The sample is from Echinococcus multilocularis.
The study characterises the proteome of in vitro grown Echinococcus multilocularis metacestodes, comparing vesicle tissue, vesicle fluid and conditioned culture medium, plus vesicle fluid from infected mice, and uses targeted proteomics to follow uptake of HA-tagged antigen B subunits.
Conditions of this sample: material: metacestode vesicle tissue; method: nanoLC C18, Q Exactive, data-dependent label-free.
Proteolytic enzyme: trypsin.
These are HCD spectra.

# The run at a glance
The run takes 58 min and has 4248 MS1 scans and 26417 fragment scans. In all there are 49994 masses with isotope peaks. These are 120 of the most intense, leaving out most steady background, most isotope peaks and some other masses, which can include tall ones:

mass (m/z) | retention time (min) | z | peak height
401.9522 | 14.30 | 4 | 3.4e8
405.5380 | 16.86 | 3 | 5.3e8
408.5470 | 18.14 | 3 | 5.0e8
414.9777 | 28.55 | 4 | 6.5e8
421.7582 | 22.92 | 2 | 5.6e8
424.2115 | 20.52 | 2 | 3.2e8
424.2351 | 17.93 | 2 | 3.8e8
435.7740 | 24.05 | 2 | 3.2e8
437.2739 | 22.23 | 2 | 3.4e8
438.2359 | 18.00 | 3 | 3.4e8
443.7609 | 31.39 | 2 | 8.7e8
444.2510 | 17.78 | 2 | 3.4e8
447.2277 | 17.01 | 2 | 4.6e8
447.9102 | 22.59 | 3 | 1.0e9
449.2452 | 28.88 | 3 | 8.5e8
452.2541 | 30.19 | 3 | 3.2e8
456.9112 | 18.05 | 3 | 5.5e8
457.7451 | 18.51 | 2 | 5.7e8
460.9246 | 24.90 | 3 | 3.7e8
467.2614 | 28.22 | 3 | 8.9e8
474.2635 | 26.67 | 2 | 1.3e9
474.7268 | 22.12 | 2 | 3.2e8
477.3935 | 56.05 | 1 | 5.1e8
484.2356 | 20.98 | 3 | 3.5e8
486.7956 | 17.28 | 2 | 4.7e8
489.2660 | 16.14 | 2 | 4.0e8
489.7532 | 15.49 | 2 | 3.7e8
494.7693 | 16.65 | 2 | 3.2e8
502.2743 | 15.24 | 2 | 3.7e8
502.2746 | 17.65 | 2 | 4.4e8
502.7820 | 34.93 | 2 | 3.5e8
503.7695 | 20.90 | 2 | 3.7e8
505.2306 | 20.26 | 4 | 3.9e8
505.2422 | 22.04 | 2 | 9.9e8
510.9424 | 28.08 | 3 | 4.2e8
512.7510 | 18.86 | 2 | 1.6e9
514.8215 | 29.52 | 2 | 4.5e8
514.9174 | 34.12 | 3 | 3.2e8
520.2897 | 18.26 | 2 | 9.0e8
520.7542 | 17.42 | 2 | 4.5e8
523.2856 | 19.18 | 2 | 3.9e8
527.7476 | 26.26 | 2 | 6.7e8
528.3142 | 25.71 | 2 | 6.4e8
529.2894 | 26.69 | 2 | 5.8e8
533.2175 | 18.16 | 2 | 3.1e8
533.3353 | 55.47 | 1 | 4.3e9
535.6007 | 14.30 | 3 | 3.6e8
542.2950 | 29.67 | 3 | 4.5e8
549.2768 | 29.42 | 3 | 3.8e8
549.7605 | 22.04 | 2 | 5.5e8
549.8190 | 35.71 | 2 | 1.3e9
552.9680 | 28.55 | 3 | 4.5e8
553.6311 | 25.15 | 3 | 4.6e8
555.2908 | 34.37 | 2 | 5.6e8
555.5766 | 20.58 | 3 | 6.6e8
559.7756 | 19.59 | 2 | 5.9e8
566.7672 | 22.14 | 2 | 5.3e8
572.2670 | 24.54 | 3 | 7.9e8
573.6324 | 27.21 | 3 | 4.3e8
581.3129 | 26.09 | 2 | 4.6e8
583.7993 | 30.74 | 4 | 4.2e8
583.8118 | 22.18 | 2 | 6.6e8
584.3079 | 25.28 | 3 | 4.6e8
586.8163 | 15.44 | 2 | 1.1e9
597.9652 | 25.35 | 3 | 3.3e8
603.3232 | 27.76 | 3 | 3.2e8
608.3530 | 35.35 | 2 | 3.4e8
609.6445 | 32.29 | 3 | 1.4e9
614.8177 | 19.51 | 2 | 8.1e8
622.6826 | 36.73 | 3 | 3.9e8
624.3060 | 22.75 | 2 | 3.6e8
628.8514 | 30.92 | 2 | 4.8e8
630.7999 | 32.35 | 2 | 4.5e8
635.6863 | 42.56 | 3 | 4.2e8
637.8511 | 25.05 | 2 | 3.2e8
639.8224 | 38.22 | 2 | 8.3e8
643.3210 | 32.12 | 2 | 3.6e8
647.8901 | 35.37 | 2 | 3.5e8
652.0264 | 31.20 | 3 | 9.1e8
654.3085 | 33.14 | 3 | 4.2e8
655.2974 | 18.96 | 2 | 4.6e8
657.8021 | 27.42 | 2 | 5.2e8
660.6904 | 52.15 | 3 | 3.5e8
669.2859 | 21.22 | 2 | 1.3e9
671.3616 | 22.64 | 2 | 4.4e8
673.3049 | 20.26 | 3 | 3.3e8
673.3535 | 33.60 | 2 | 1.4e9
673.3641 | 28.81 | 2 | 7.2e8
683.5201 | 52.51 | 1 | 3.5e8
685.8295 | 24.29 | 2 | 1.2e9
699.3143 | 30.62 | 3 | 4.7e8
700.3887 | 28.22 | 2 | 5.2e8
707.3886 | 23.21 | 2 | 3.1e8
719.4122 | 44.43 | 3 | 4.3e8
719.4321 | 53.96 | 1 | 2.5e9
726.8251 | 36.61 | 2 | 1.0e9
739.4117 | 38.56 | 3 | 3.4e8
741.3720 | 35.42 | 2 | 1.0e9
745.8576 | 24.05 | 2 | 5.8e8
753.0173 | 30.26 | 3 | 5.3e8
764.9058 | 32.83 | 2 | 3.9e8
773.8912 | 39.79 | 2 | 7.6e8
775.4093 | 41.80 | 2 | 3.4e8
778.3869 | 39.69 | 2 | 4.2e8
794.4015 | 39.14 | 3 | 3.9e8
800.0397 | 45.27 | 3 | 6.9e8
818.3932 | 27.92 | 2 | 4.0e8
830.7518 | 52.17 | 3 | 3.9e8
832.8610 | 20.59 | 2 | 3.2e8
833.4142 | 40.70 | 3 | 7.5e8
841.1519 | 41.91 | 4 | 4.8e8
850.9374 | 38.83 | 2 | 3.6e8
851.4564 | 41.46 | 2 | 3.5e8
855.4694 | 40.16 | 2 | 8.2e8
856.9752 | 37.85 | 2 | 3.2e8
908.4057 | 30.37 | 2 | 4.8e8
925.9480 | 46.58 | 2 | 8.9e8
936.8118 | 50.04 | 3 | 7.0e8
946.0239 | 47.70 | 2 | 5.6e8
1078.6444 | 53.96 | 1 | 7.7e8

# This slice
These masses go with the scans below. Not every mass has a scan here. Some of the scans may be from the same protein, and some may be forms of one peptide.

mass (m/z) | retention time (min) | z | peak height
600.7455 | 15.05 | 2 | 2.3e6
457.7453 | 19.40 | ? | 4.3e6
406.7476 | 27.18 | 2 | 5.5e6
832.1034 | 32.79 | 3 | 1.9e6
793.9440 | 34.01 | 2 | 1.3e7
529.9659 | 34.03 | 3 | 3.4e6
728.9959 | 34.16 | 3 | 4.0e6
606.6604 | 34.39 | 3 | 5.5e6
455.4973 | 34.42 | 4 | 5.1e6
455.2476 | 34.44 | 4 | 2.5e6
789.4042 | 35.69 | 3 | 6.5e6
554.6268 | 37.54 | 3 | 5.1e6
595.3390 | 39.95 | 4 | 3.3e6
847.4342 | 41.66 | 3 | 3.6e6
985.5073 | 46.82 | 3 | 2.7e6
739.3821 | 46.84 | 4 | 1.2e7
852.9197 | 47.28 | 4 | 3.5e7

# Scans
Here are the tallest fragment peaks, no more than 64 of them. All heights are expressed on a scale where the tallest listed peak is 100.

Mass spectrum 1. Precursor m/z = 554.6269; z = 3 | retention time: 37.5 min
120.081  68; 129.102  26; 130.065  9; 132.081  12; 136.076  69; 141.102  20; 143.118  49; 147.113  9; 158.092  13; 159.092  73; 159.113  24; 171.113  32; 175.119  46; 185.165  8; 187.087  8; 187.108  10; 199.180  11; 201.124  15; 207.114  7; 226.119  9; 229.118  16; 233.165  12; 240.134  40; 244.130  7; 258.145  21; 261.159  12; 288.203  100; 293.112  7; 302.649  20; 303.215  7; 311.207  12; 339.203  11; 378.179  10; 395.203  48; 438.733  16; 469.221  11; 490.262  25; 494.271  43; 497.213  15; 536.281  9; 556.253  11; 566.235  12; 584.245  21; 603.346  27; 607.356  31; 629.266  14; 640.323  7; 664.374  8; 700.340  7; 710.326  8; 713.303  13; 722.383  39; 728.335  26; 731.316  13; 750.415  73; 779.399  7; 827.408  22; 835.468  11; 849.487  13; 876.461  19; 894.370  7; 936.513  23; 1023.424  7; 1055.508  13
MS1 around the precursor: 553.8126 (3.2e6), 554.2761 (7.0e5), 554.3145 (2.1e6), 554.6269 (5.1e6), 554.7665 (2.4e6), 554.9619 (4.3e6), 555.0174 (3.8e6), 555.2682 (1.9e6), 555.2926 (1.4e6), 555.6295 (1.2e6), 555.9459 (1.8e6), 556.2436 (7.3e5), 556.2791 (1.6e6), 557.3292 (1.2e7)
Top hit: ATFGHDVVIDLVGYR
Probability: 99%
Peak annotations:
- immonium F, 120.081
- immonium Y, 136.076
- y1-NH3, 158.092
- y1, 175.119
- y3-NH3, 378.179
- y3, 395.203
- y4, 494.271
- y5, 607.356
- b6, 629.266
- a7, 700.340
- b7-H2O, 710.326
- y6, 722.383
- b7, 728.335
- b8, 827.408
- y7, 835.468
- b10, 1055.508
Apparently also in the isolation window: ETFHSFYELWPDKFQNK [z=4] - y1 147.113, y4 536.281, y5 664.374, y6 779.399, y7 876.461

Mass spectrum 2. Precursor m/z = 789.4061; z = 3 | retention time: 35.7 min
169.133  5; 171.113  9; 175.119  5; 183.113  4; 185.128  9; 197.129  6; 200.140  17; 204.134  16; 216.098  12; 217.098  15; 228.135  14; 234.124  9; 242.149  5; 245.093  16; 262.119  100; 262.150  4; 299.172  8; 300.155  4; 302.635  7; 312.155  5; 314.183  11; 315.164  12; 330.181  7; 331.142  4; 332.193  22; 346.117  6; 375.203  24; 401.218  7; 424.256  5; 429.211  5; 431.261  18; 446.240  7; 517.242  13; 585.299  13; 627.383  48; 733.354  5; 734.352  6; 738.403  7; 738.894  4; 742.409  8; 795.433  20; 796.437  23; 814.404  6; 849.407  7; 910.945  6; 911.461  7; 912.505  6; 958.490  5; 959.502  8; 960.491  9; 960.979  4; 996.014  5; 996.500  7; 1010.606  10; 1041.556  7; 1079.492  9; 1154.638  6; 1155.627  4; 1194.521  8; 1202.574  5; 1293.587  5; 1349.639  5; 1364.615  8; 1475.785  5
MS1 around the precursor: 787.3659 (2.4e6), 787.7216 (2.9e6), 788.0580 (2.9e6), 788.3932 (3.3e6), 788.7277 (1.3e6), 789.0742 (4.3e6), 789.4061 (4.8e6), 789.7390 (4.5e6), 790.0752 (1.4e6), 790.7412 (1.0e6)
Top hit: FNIAVC(+57.02)ANPSHLEAVDPVVQGK selected as M+1
Probability: 99%
Peak annotations:
- int(PV-CO), 169.133
- int(AV), 171.113
- int(IA), 185.128
- int(PV), 197.129
- int(NI-CO), 200.140
- y2, 204.134
- int(NI), 228.135
- a2, 234.124
- b2-NH3, 245.093
- b2, 262.119
- int(NIA), 299.172
- int(EAV), 300.155
- int(VDP), 312.155
- y3-H2O, 314.183
- y3-NH3, 315.164
- int(AVC(+57.02)), 331.142
- y3, 332.193
- int(C(+57.02)AN), 346.117
- b3, 375.203
- int(PVVQ), 424.256
- b4-NH3, 429.211
- y4, 431.261
- b4, 446.240
- y6, 627.383
- y14++, 738.403
- y7, 742.409
- y17++, 910.945
- y18++, 960.491
- y10, 1041.556
- y11, 1154.638
- y14, 1475.785

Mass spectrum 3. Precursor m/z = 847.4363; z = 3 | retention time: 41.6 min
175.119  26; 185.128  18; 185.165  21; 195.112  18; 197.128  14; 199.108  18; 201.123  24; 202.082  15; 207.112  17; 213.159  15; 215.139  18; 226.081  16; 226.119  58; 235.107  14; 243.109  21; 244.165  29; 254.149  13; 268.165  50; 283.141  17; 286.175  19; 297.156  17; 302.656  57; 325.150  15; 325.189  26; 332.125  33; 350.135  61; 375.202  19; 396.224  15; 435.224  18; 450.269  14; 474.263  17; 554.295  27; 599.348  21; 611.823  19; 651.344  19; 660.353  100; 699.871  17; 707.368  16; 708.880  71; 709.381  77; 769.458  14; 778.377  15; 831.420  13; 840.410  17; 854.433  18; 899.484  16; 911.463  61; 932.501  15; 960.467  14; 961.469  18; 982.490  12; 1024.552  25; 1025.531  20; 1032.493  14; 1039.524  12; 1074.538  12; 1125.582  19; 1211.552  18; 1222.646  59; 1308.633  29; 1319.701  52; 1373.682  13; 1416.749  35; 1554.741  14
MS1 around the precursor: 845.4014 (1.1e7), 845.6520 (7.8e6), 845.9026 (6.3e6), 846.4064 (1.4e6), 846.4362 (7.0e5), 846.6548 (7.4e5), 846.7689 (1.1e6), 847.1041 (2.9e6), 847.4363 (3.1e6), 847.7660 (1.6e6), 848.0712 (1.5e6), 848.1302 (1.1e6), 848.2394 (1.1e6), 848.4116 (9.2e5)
Top hit: GVSSGASLGAAYTPPPTLGFEQFGVK selected as M+2
Probability: 90%
Peak annotations:
- b3-H2O, 226.119
- y3-NH3, 286.175
- y4, 450.269
- y10-H2O++, 554.295
- y11++, 611.823
- y12-H2O++, 651.344
- y12++, 660.353
- y13-H2O++, 699.871
- y6, 707.368
- y13++, 708.880
- y13++ isotope, 709.381
- b11-H2O, 840.410
- y7, 854.433
- y8, 911.463
- y9, 1024.552
- y10, 1125.582
- y11, 1222.646
- y12, 1319.701
- y13, 1416.749

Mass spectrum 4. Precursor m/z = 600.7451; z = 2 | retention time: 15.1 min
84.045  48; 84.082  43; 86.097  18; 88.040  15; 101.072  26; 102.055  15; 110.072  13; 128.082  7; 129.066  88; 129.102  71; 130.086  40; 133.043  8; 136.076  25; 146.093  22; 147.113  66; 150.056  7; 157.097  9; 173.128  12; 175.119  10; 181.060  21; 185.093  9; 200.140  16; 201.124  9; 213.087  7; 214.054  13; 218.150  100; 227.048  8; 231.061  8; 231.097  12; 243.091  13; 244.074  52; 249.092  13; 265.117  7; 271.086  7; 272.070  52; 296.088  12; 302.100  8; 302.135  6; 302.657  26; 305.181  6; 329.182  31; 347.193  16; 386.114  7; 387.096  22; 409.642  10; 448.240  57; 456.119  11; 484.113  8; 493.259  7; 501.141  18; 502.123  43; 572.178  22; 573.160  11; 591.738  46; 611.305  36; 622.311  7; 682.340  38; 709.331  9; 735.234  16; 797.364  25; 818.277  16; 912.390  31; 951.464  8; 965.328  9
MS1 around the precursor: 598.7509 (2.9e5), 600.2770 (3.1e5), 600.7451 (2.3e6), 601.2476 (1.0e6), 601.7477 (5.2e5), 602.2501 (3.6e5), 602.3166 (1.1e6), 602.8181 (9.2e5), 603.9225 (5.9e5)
Top hit: QC(+57.02)DDAYTEAK
Probability: 99%
Peak annotations:
- immonium E-H2O, 84.045
- immonium K-NH3, 84.082
- immonium D, 88.040
- a1, 101.072
- immonium E, 102.055
- y1-H2O, 129.102
- y1-NH3, 130.086
- immonium C(cam), 133.043
- immonium Y, 136.076
- y1, 147.113
- y2-H2O, 200.140
- y2-NH3, 201.124
- int(TE-H2O), 213.087
- y2, 218.150
- int(DD), 231.061
- int(TE), 231.097
- int(YT), 265.117
- b2-H2O, 271.086
- b2-NH3, 272.070
- int(DDA), 302.100
- int(TEA), 302.135
- y3-H2O, 329.182
- y3, 347.193
- b3-H2O, 386.114
- b3-NH3, 387.096
- y4, 448.240
- b4-H2O, 501.141
- b4-NH3, 502.123
- b5-H2O, 572.178
- b5-NH3, 573.160
- precursor-H2O++, 591.738
- y5, 611.305
- y6, 682.340
- b6-H2O, 735.234
- y7, 797.364
- y8, 912.390
- b8-H2O, 965.328

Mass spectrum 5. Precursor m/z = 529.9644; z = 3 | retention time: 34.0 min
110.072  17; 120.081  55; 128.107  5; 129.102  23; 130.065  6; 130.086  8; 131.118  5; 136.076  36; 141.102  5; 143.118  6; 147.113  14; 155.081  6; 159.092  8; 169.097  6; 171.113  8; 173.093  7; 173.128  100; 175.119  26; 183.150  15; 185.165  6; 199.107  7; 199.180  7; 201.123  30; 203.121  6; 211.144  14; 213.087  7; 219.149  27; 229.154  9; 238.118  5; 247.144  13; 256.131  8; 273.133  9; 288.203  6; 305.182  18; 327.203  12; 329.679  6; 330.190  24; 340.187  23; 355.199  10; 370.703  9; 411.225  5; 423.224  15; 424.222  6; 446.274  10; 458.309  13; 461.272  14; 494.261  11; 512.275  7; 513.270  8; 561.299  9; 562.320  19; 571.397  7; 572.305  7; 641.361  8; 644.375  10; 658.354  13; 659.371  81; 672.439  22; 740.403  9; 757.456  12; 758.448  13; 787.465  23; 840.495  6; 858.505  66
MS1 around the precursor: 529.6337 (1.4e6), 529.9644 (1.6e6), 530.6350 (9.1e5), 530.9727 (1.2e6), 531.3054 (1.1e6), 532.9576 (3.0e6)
Top hit: FVAPLETAVPTGVSAK selected as M+1
Probability: 90%
Peak annotations:
- immonium F, 120.081
- y1-H2O, 129.102
- y1-NH3, 130.086
- y1, 147.113
- y2-NH3, 201.123
- a2, 219.149
- int(PTG-H2O), 238.118
- b2, 247.144
- int(PTG), 256.131
- y3, 305.182
- y7++, 330.190
- int(PLE), 340.187
- int(VPTG), 355.199
- int(APLE), 411.225
- y5, 461.272
- int(PLETA), 512.275
- int(PTGVSA), 513.270
- y6, 562.320
- y7-H2O, 641.361
- y7, 659.371
- b7-H2O, 740.403
- y8, 758.448

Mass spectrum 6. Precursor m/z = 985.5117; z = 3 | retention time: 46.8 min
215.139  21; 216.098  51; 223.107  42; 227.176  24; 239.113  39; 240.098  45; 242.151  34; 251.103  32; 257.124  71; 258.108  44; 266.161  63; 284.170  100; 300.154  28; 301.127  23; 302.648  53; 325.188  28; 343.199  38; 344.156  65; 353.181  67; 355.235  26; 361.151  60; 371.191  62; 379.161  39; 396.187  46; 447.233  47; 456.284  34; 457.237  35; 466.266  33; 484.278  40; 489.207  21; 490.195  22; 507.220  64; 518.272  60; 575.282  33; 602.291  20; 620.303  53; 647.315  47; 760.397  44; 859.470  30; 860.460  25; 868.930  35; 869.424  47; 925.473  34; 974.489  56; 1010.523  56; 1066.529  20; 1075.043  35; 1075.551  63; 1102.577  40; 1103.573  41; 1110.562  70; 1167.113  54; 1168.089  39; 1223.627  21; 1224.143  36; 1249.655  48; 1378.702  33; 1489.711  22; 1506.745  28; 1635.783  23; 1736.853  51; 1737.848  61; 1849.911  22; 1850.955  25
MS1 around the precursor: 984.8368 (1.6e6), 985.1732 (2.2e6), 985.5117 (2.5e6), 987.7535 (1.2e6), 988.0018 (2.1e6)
Top hit: YSQQLLAEGIITEQEFKDVIEAYHK selected as M+2
Probability: 99%
Peak annotations:
- int(IT), 215.139
- int(SQ), 216.098
- a2, 223.107
- int(LL), 227.176
- int(EQ-H2O), 240.098
- int(QL), 242.151
- b2, 251.103
- int(QQ), 257.124
- int(EQ), 258.108
- y2-H2O, 266.161
- y2, 284.170
- int(EGI), 300.154
- int(YH), 301.127
- int(KDV), 343.199
- int(SQQ), 344.156
- int(QLL), 355.235
- b3-H2O, 361.151
- int(LAEG), 371.191
- b3, 379.161
- y3, 447.233
- int(KDVI), 456.284
- b4-H2O, 489.207
- b4-NH3, 490.195
- b4, 507.220
- y4, 518.272
- b5-H2O, 602.291
- b5, 620.303
- y5, 647.315
- y6, 760.397
- y7, 859.470
- y14++, 868.930
- y14++ isotope, 869.424
- y15++, 925.473
- y8, 974.489
- y17++, 1010.523
- y18-NH3++, 1066.529
- y18++, 1075.043
- y18++ isotope, 1075.551
- y9, 1102.577
- b10, 1103.573
- y19++, 1110.562
- y20++, 1167.113
- y10, 1249.655
- y11, 1378.702
- y12, 1506.745
- y13, 1635.783
- y14, 1736.853
- y14 isotope, 1737.848
- y15, 1849.911

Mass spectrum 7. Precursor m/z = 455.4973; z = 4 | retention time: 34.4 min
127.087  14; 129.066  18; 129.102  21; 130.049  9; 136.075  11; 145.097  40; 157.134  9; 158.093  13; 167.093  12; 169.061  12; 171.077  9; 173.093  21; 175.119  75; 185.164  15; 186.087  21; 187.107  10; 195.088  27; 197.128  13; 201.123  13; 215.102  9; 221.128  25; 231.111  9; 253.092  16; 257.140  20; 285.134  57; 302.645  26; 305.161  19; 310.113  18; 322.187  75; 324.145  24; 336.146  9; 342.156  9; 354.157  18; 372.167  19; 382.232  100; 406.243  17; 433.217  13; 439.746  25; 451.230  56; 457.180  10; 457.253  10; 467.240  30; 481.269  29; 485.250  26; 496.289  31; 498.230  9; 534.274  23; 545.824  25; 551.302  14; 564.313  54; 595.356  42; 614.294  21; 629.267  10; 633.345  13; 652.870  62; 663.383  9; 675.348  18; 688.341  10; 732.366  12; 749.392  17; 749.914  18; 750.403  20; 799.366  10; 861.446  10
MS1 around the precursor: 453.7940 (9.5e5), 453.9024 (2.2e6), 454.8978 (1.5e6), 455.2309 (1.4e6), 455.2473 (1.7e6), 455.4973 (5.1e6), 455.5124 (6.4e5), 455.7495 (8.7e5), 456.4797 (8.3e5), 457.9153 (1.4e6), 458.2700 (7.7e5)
Top hit: ATFGHDVVIDLVGYRR selected as M+1
Probability: 99%
Peak annotations:
- immonium Y, 136.075
- a2, 145.097
- y1-NH3, 158.093
- b2, 173.093
- y1, 175.119
- int(GHD), 310.113
- int(FGH), 342.156
- y6++, 382.232
- y7++, 439.746
- int(HDVV), 451.230
- int(FGHD), 457.180
- y12+++, 481.269
- y8++, 496.289
- y4-NH3, 534.274
- y9++, 545.824
- y4, 551.302
- y10++, 595.356
- b6, 629.267
- y5-NH3, 633.345
- y11++, 652.870
- y13++, 749.914

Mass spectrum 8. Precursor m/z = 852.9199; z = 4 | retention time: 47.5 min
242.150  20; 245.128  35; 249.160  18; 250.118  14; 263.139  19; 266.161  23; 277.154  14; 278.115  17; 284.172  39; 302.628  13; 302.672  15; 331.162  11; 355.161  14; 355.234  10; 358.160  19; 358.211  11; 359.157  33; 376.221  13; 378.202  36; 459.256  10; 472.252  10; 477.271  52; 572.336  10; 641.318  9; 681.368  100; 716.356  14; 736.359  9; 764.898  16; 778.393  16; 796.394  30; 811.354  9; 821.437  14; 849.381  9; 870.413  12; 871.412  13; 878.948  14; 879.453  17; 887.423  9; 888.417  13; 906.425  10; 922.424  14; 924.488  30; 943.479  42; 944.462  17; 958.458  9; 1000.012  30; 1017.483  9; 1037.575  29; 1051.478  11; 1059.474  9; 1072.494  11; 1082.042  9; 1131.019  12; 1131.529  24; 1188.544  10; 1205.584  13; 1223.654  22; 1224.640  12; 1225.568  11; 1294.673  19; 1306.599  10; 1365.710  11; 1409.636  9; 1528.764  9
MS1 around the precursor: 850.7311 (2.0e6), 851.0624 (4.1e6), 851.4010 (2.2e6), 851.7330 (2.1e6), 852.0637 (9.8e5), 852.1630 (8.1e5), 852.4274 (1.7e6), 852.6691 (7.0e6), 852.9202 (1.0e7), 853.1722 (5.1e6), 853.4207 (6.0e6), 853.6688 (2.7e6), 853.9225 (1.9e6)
Top hit: SAAEPFLNGASSNYIEDIYAAWLKDPNSVHK selected as M+1
Probability: 98%
Peak annotations:
- int(PF), 245.128
- int(YI-CO), 249.160
- int(NY-CO), 250.118
- y2-H2O, 266.161
- int(YI), 277.154
- int(NY), 278.115
- y2, 284.172
- a4, 331.162
- int(IED), 358.160
- int(PFL), 358.211
- b4, 359.157
- int(PFLN), 472.252
- y6, 681.368
- b7, 716.356
- y13++, 764.898
- y7-H2O, 778.393
- y7, 796.394
- y14++, 821.437
- b9-NH3, 870.413
- b9-NH3 isotope, 871.412
- y15++, 878.948
- y15++ isotope, 879.453
- b9, 887.423
- y8, 924.488
- y16++, 943.479
- b10, 958.458
- y17++, 1000.012
- y9, 1037.575
- y10, 1223.654
- y11, 1294.673
- y12, 1365.710
- b14, 1409.636
- y13, 1528.764

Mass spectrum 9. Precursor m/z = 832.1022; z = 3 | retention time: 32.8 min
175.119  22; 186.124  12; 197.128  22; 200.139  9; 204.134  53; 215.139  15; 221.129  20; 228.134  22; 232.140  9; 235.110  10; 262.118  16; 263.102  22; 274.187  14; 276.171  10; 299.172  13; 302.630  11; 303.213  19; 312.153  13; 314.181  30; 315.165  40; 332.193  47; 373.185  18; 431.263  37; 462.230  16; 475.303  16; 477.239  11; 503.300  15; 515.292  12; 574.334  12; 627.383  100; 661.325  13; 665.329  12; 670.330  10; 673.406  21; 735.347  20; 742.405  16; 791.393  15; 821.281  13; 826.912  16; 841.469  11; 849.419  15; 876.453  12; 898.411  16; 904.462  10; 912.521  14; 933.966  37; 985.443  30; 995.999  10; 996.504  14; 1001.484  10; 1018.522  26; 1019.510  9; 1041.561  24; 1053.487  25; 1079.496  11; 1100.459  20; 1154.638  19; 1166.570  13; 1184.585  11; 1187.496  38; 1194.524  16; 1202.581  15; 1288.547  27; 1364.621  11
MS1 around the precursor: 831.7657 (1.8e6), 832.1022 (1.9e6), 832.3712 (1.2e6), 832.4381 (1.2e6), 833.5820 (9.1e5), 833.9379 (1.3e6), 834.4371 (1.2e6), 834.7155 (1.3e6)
Top hit: KFNIAVC(+57.02)ANPSHLEAVDPVVQGK selected as M+1
Probability: 99%
Peak annotations:
- y2-H2O, 186.124
- int(PV), 197.128
- int(NI-CO), 200.139
- y2, 204.134
- int(NI), 228.134
- int(FN), 262.118
- b2, 276.171
- int(NIA), 299.172
- int(VDP), 312.153
- y3-H2O, 314.181
- y3-NH3, 315.165
- y3, 332.193
- b3-NH3, 373.185
- y4, 431.263
- a4, 475.303
- b4, 503.300
- b5, 574.334
- y6, 627.383
- b12-H2O++, 661.325
- b12++, 670.330
- b6, 673.406
- y7, 742.405
- b14++, 791.393
- b15++, 826.912
- y8, 841.469
- b16++, 876.453
- b8, 904.462
- y9, 912.521
- b17++, 933.966
- y19++, 995.999
- y19++ isotope, 996.504
- b9-NH3, 1001.484
- b9, 1018.522
- y10, 1041.561
- y11, 1154.638
- b11-H2O, 1184.585
- b11, 1202.581

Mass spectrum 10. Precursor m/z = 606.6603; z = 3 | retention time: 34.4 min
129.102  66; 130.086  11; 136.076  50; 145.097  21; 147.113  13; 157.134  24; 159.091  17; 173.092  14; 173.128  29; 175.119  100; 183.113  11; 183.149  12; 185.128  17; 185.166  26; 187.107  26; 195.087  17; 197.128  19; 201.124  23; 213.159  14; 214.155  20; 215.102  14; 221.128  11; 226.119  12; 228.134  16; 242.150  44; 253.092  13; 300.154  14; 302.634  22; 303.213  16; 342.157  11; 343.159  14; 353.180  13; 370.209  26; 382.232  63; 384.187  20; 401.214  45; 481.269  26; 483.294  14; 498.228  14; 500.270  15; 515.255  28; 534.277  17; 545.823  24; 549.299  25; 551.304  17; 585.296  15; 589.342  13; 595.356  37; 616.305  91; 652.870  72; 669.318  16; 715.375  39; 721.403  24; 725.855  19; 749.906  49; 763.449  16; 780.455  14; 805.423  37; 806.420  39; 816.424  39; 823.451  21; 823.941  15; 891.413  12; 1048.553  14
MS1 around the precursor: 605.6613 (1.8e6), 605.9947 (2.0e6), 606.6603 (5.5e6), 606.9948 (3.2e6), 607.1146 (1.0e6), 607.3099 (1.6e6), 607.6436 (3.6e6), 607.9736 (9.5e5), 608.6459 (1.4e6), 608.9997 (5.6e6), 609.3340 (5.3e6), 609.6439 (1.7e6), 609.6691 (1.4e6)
Compared with scan 1, the neutral mass is about 156.10 Da heavier. Shared peaks include scan 1's y1. Moved by the same mass: scan 1's y3 to 551.304 (y4 here), y5 to 763.449 (y6 here).
Top hit: ATFGHDVVIDLVGYRR
Probability: 99%
Peak annotations:
- immonium Y, 136.076
- a2, 145.097
- b2, 173.092
- y1, 175.119
- int(FGH), 342.157
- y6++, 382.232
- y4-NH3, 534.277
- y9++, 545.823
- y14+++, 549.299
- y4, 551.304
- y10++, 595.356
- y11++, 652.870
- y12++, 721.403
- y13++, 749.906
- y6, 763.449
- y14++, 823.451

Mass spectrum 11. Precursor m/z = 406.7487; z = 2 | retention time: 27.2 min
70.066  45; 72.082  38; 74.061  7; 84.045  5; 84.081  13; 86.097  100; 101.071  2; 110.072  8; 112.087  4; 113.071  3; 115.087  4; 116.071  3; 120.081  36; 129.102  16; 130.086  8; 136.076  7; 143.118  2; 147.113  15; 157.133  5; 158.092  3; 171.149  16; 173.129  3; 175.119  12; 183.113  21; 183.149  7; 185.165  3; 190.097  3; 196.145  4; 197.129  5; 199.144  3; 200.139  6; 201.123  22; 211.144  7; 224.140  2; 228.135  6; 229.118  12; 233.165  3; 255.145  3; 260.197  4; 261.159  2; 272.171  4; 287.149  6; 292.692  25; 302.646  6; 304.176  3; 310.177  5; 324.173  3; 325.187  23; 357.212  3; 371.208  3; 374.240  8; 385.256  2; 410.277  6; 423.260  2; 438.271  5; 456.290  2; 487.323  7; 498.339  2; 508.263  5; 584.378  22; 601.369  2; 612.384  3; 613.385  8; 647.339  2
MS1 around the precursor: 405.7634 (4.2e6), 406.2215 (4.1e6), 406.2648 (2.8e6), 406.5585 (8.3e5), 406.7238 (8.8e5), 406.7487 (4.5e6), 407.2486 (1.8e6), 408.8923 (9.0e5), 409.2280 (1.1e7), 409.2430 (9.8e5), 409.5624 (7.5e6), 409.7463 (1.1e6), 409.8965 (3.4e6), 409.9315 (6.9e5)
Top hit: LDPLNIK
Probability: 99%
Peak annotations:
- immonium P, 70.066
- immonium K-NH3, 84.081
- immonium L/I, 86.097
- y1-H2O, 129.102
- y1-NH3, 130.086
- y1, 147.113
- int(PL-CO), 183.149
- int(LN-CO), 200.139
- a2, 201.123
- int(PL), 211.144
- int(LN), 228.135
- b2, 229.118
- y2, 260.197
- y5++, 292.692
- int(PLN), 325.187
- y3-NH3, 357.212
- y3, 374.240
- int(PLNI), 438.271
- y4, 487.323
- y5, 584.378

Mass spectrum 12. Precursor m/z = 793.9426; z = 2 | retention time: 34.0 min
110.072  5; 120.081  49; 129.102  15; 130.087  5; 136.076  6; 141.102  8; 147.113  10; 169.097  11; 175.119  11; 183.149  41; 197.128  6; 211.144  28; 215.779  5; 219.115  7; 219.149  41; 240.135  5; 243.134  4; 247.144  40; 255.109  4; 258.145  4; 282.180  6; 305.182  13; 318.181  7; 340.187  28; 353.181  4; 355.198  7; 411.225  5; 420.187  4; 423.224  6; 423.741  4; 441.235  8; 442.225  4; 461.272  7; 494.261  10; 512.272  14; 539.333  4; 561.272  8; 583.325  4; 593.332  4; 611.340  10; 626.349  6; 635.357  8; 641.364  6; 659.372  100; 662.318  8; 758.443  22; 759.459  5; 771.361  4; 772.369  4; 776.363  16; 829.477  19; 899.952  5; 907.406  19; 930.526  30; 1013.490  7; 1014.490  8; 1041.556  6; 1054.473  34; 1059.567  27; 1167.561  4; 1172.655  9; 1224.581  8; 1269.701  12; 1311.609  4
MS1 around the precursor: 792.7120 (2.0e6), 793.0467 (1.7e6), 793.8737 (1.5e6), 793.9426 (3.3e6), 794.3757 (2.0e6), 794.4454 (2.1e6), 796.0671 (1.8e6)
Top hit: FVAPLETAVPTGVSAK
Probability: 99%
Peak annotations:
- immonium F, 120.081
- y1-H2O, 129.102
- y1-NH3, 130.087
- int(AP-CO), 141.102
- y1, 147.113
- int(AP), 169.097
- int(PL-CO), 183.149
- int(VP), 197.128
- int(PL), 211.144
- a2, 219.149
- int(TGV-H2O), 240.135
- int(LE), 243.134
- b2, 247.144
- int(TGV), 258.145
- int(APL), 282.180
- y3, 305.182
- b3, 318.181
- int(PLE), 340.187
- int(VPTG), 355.198
- int(APLE), 411.225
- int(PLET), 441.235
- y5, 461.272
- int(PLETA), 512.272
- int(PLETAV), 611.340
- y13-H2O++, 626.349
- y13++, 635.357
- y7-H2O, 641.364
- y7, 659.372
- y8, 758.443
- y9, 829.477
- y10, 930.526
- y11-H2O, 1041.556
- y11, 1059.567
- y12, 1172.655
- y13, 1269.701

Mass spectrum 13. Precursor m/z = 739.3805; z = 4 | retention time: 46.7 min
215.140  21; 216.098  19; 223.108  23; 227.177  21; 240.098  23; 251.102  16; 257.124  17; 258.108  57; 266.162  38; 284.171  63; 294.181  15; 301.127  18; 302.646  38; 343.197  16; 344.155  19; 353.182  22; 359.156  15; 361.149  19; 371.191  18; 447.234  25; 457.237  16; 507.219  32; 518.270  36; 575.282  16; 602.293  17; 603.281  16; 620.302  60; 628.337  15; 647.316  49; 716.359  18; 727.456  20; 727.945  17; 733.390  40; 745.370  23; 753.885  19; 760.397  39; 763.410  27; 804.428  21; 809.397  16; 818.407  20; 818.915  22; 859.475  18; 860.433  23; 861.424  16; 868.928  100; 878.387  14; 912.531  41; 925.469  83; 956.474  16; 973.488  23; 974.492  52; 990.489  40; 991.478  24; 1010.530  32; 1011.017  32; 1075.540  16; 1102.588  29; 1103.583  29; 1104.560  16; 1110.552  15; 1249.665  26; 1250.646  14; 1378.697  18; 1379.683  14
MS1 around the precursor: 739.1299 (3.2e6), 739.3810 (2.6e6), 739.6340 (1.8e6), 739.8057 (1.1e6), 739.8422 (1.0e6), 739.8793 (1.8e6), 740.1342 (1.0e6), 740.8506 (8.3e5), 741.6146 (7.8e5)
Top hit: YSQQLLAEGIITEQEFKDVIEAYHK selected as M+2
Probability: 99%
Peak annotations:
- int(IT), 215.140
- int(SQ), 216.098
- a2, 223.108
- int(LL), 227.177
- int(EQ-H2O), 240.098
- b2, 251.102
- int(QQ), 257.124
- int(EQ), 258.108
- y2-H2O, 266.162
- y2, 284.171
- int(YH), 301.127
- int(KDV), 343.197
- int(SQQ), 344.155
- int(TEQ), 359.156
- b3-H2O, 361.149
- int(LAEG), 371.191
- y3, 447.234
- int(SQQL), 457.237
- b4, 507.219
- y4, 518.270
- b5-H2O, 602.293
- b5-NH3, 603.281
- b5, 620.302
- y5, 647.316
- b6-NH3, 716.359
- b6, 733.390
- y12-NH3++, 745.370
- y12++, 753.885
- y6, 760.397
- b7, 804.428
- y13-H2O++, 809.397
- y13++, 818.407
- y13++ isotope, 818.915
- y7, 859.475
- y14++, 868.928
- y15++, 925.469
- y8-H2O, 956.474
- y16-NH3++, 973.488
- y8, 974.492
- b9, 990.489
- y17++, 1010.530
- y9, 1102.588
- b10, 1103.583
- y19++, 1110.552
- y10, 1249.665
- y11, 1378.697

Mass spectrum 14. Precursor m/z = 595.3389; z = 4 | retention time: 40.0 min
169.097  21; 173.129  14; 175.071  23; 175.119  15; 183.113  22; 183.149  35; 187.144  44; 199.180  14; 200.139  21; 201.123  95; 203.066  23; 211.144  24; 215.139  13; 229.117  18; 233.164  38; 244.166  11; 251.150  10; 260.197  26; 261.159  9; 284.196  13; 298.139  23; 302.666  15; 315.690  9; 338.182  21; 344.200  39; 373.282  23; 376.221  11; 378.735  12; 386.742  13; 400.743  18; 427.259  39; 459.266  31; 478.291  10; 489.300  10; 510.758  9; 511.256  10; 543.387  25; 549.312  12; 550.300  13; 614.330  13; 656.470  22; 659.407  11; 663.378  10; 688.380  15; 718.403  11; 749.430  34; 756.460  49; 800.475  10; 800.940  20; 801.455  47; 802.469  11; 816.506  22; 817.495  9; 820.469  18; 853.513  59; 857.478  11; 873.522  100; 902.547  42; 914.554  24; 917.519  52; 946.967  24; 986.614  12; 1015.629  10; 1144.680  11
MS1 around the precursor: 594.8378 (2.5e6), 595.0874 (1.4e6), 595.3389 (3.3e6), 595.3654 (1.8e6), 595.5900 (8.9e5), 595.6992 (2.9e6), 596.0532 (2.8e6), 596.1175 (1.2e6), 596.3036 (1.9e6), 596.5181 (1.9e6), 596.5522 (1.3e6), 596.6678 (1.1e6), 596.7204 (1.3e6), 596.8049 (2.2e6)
Top hit: LPLTTHIGGDQVELPFREIIK selected as M+2
Probability: 90%
Peak annotations:
- a2, 183.149
- y3++, 187.144
- b2, 211.144
- y2, 260.197
- y3, 373.282
- b6, 663.378
- y14++, 800.940
- y15++, 857.478
- y7, 902.547
- y8, 1015.629
- y9, 1144.680

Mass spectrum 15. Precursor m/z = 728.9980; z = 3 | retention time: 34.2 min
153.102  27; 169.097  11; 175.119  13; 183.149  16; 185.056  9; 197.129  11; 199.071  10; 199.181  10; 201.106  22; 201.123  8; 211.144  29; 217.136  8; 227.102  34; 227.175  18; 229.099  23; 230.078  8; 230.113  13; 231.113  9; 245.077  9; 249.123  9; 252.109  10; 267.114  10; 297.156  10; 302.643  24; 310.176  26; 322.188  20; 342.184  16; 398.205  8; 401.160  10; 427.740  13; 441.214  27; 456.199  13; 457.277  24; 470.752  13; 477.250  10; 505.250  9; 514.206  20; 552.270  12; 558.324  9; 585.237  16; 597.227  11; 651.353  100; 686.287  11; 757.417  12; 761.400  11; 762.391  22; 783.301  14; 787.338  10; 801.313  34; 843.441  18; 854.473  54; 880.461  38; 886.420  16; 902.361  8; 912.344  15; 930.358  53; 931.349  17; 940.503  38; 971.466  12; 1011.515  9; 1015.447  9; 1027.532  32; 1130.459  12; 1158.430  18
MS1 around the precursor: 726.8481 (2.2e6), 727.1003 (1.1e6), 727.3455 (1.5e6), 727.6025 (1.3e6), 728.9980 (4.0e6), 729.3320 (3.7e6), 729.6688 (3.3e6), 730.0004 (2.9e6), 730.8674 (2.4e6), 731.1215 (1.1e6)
Top hit: FGHNETDEPMFTQPLMYK
Probability: 99%
Peak annotations:
- y2, 310.176
- int(PLM), 342.184
- b7++, 401.160
- y3, 441.214
- b4, 456.199
- int(PLMY), 505.250
- b9++, 514.206
- b5, 585.237
- y5, 651.353
- b6, 686.287
- y6-NH3, 762.391
- b7-H2O, 783.301
- b7, 801.313
- y7, 880.461
- a8, 902.361
- b8-H2O, 912.344
- b8, 930.358
- y8, 1027.532
- a10, 1130.459
- b10, 1158.430
Apparently also in the isolation window: MPAPFENVEDTVPAQTPAAAK [z=3] - b2 229.099, y5 457.277, y6 558.324, y8 757.417, b7 787.338, y9 854.473, b9 1015.447

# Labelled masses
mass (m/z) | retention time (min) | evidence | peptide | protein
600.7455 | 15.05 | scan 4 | QC(+57.02)DDAYTEAK | 2-oxoglutarate dehydrogenase, mitochondrial (A0A068XXW5)
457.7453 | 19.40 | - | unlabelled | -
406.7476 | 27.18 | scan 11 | LDPLNIK | 2-oxoglutarate dehydrogenase, mitochondrial (A0A068XXW5)
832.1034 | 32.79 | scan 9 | KFNIAVC(+57.02)ANPSHLEAVDPVVQGK selected as M+1 | 2-oxoglutarate dehydrogenase, mitochondrial (A0A068XXW5)
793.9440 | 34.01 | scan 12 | FVAPLETAVPTGVSAK | 2-oxoglutarate dehydrogenase, mitochondrial (A0A068XXW5)
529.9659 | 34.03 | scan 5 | FVAPLETAVPTGVSAK selected as M+1 | 2-oxoglutarate dehydrogenase, mitochondrial (A0A068XXW5)
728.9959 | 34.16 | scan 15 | FGHNETDEPMFTQPLMYK | 2-oxoglutarate dehydrogenase, mitochondrial (A0A068XXW5)
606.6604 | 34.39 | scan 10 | ATFGHDVVIDLVGYRR | 2-oxoglutarate dehydrogenase, mitochondrial (A0A068XXW5)
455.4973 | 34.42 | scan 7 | ATFGHDVVIDLVGYRR selected as M+1 | 2-oxoglutarate dehydrogenase, mitochondrial (A0A068XXW5)
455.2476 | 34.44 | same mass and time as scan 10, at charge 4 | ATFGHDVVIDLVGYRR | 2-oxoglutarate dehydrogenase, mitochondrial (A0A068XXW5)
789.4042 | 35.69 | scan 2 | FNIAVC(+57.02)ANPSHLEAVDPVVQGK selected as M+1 | 2-oxoglutarate dehydrogenase, mitochondrial (A0A068XXW5)
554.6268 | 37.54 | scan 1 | ATFGHDVVIDLVGYR | 2-oxoglutarate dehydrogenase, mitochondrial (A0A068XXW5)
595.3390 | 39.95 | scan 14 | LPLTTHIGGDQVELPFREIIK selected as M+2 | 2-oxoglutarate dehydrogenase, mitochondrial (A0A068XXW5)
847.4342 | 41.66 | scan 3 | GVSSGASLGAAYTPPPTLGFEQFGVK selected as M+2 | 2-oxoglutarate dehydrogenase, mitochondrial (A0A068XXW5)
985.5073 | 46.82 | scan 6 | YSQQLLAEGIITEQEFKDVIEAYHK selected as M+2 | 2-oxoglutarate dehydrogenase, mitochondrial (A0A068XXW5)
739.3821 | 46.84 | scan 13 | YSQQLLAEGIITEQEFKDVIEAYHK selected as M+2 | 2-oxoglutarate dehydrogenase, mitochondrial (A0A068XXW5)
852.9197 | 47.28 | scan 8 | SAAEPFLNGASSNYIEDIYAAWLKDPNSVHK selected as M+1 | 2-oxoglutarate dehydrogenase, mitochondrial (A0A068XXW5)

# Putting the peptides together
- Scans 1, 2, 3, 4, 5, 6, 7, 8, 9, 10, 11, 12, 13, 14 and 15: 12 peptides of 2-oxoglutarate dehydrogenase, mitochondrial (EmuJ_000429700, A0A068XXW5). These scans cover residues 30-60, 68-109, 134-140, 169-189, 346-368, 476-509 and 521-555 of its 999 residues.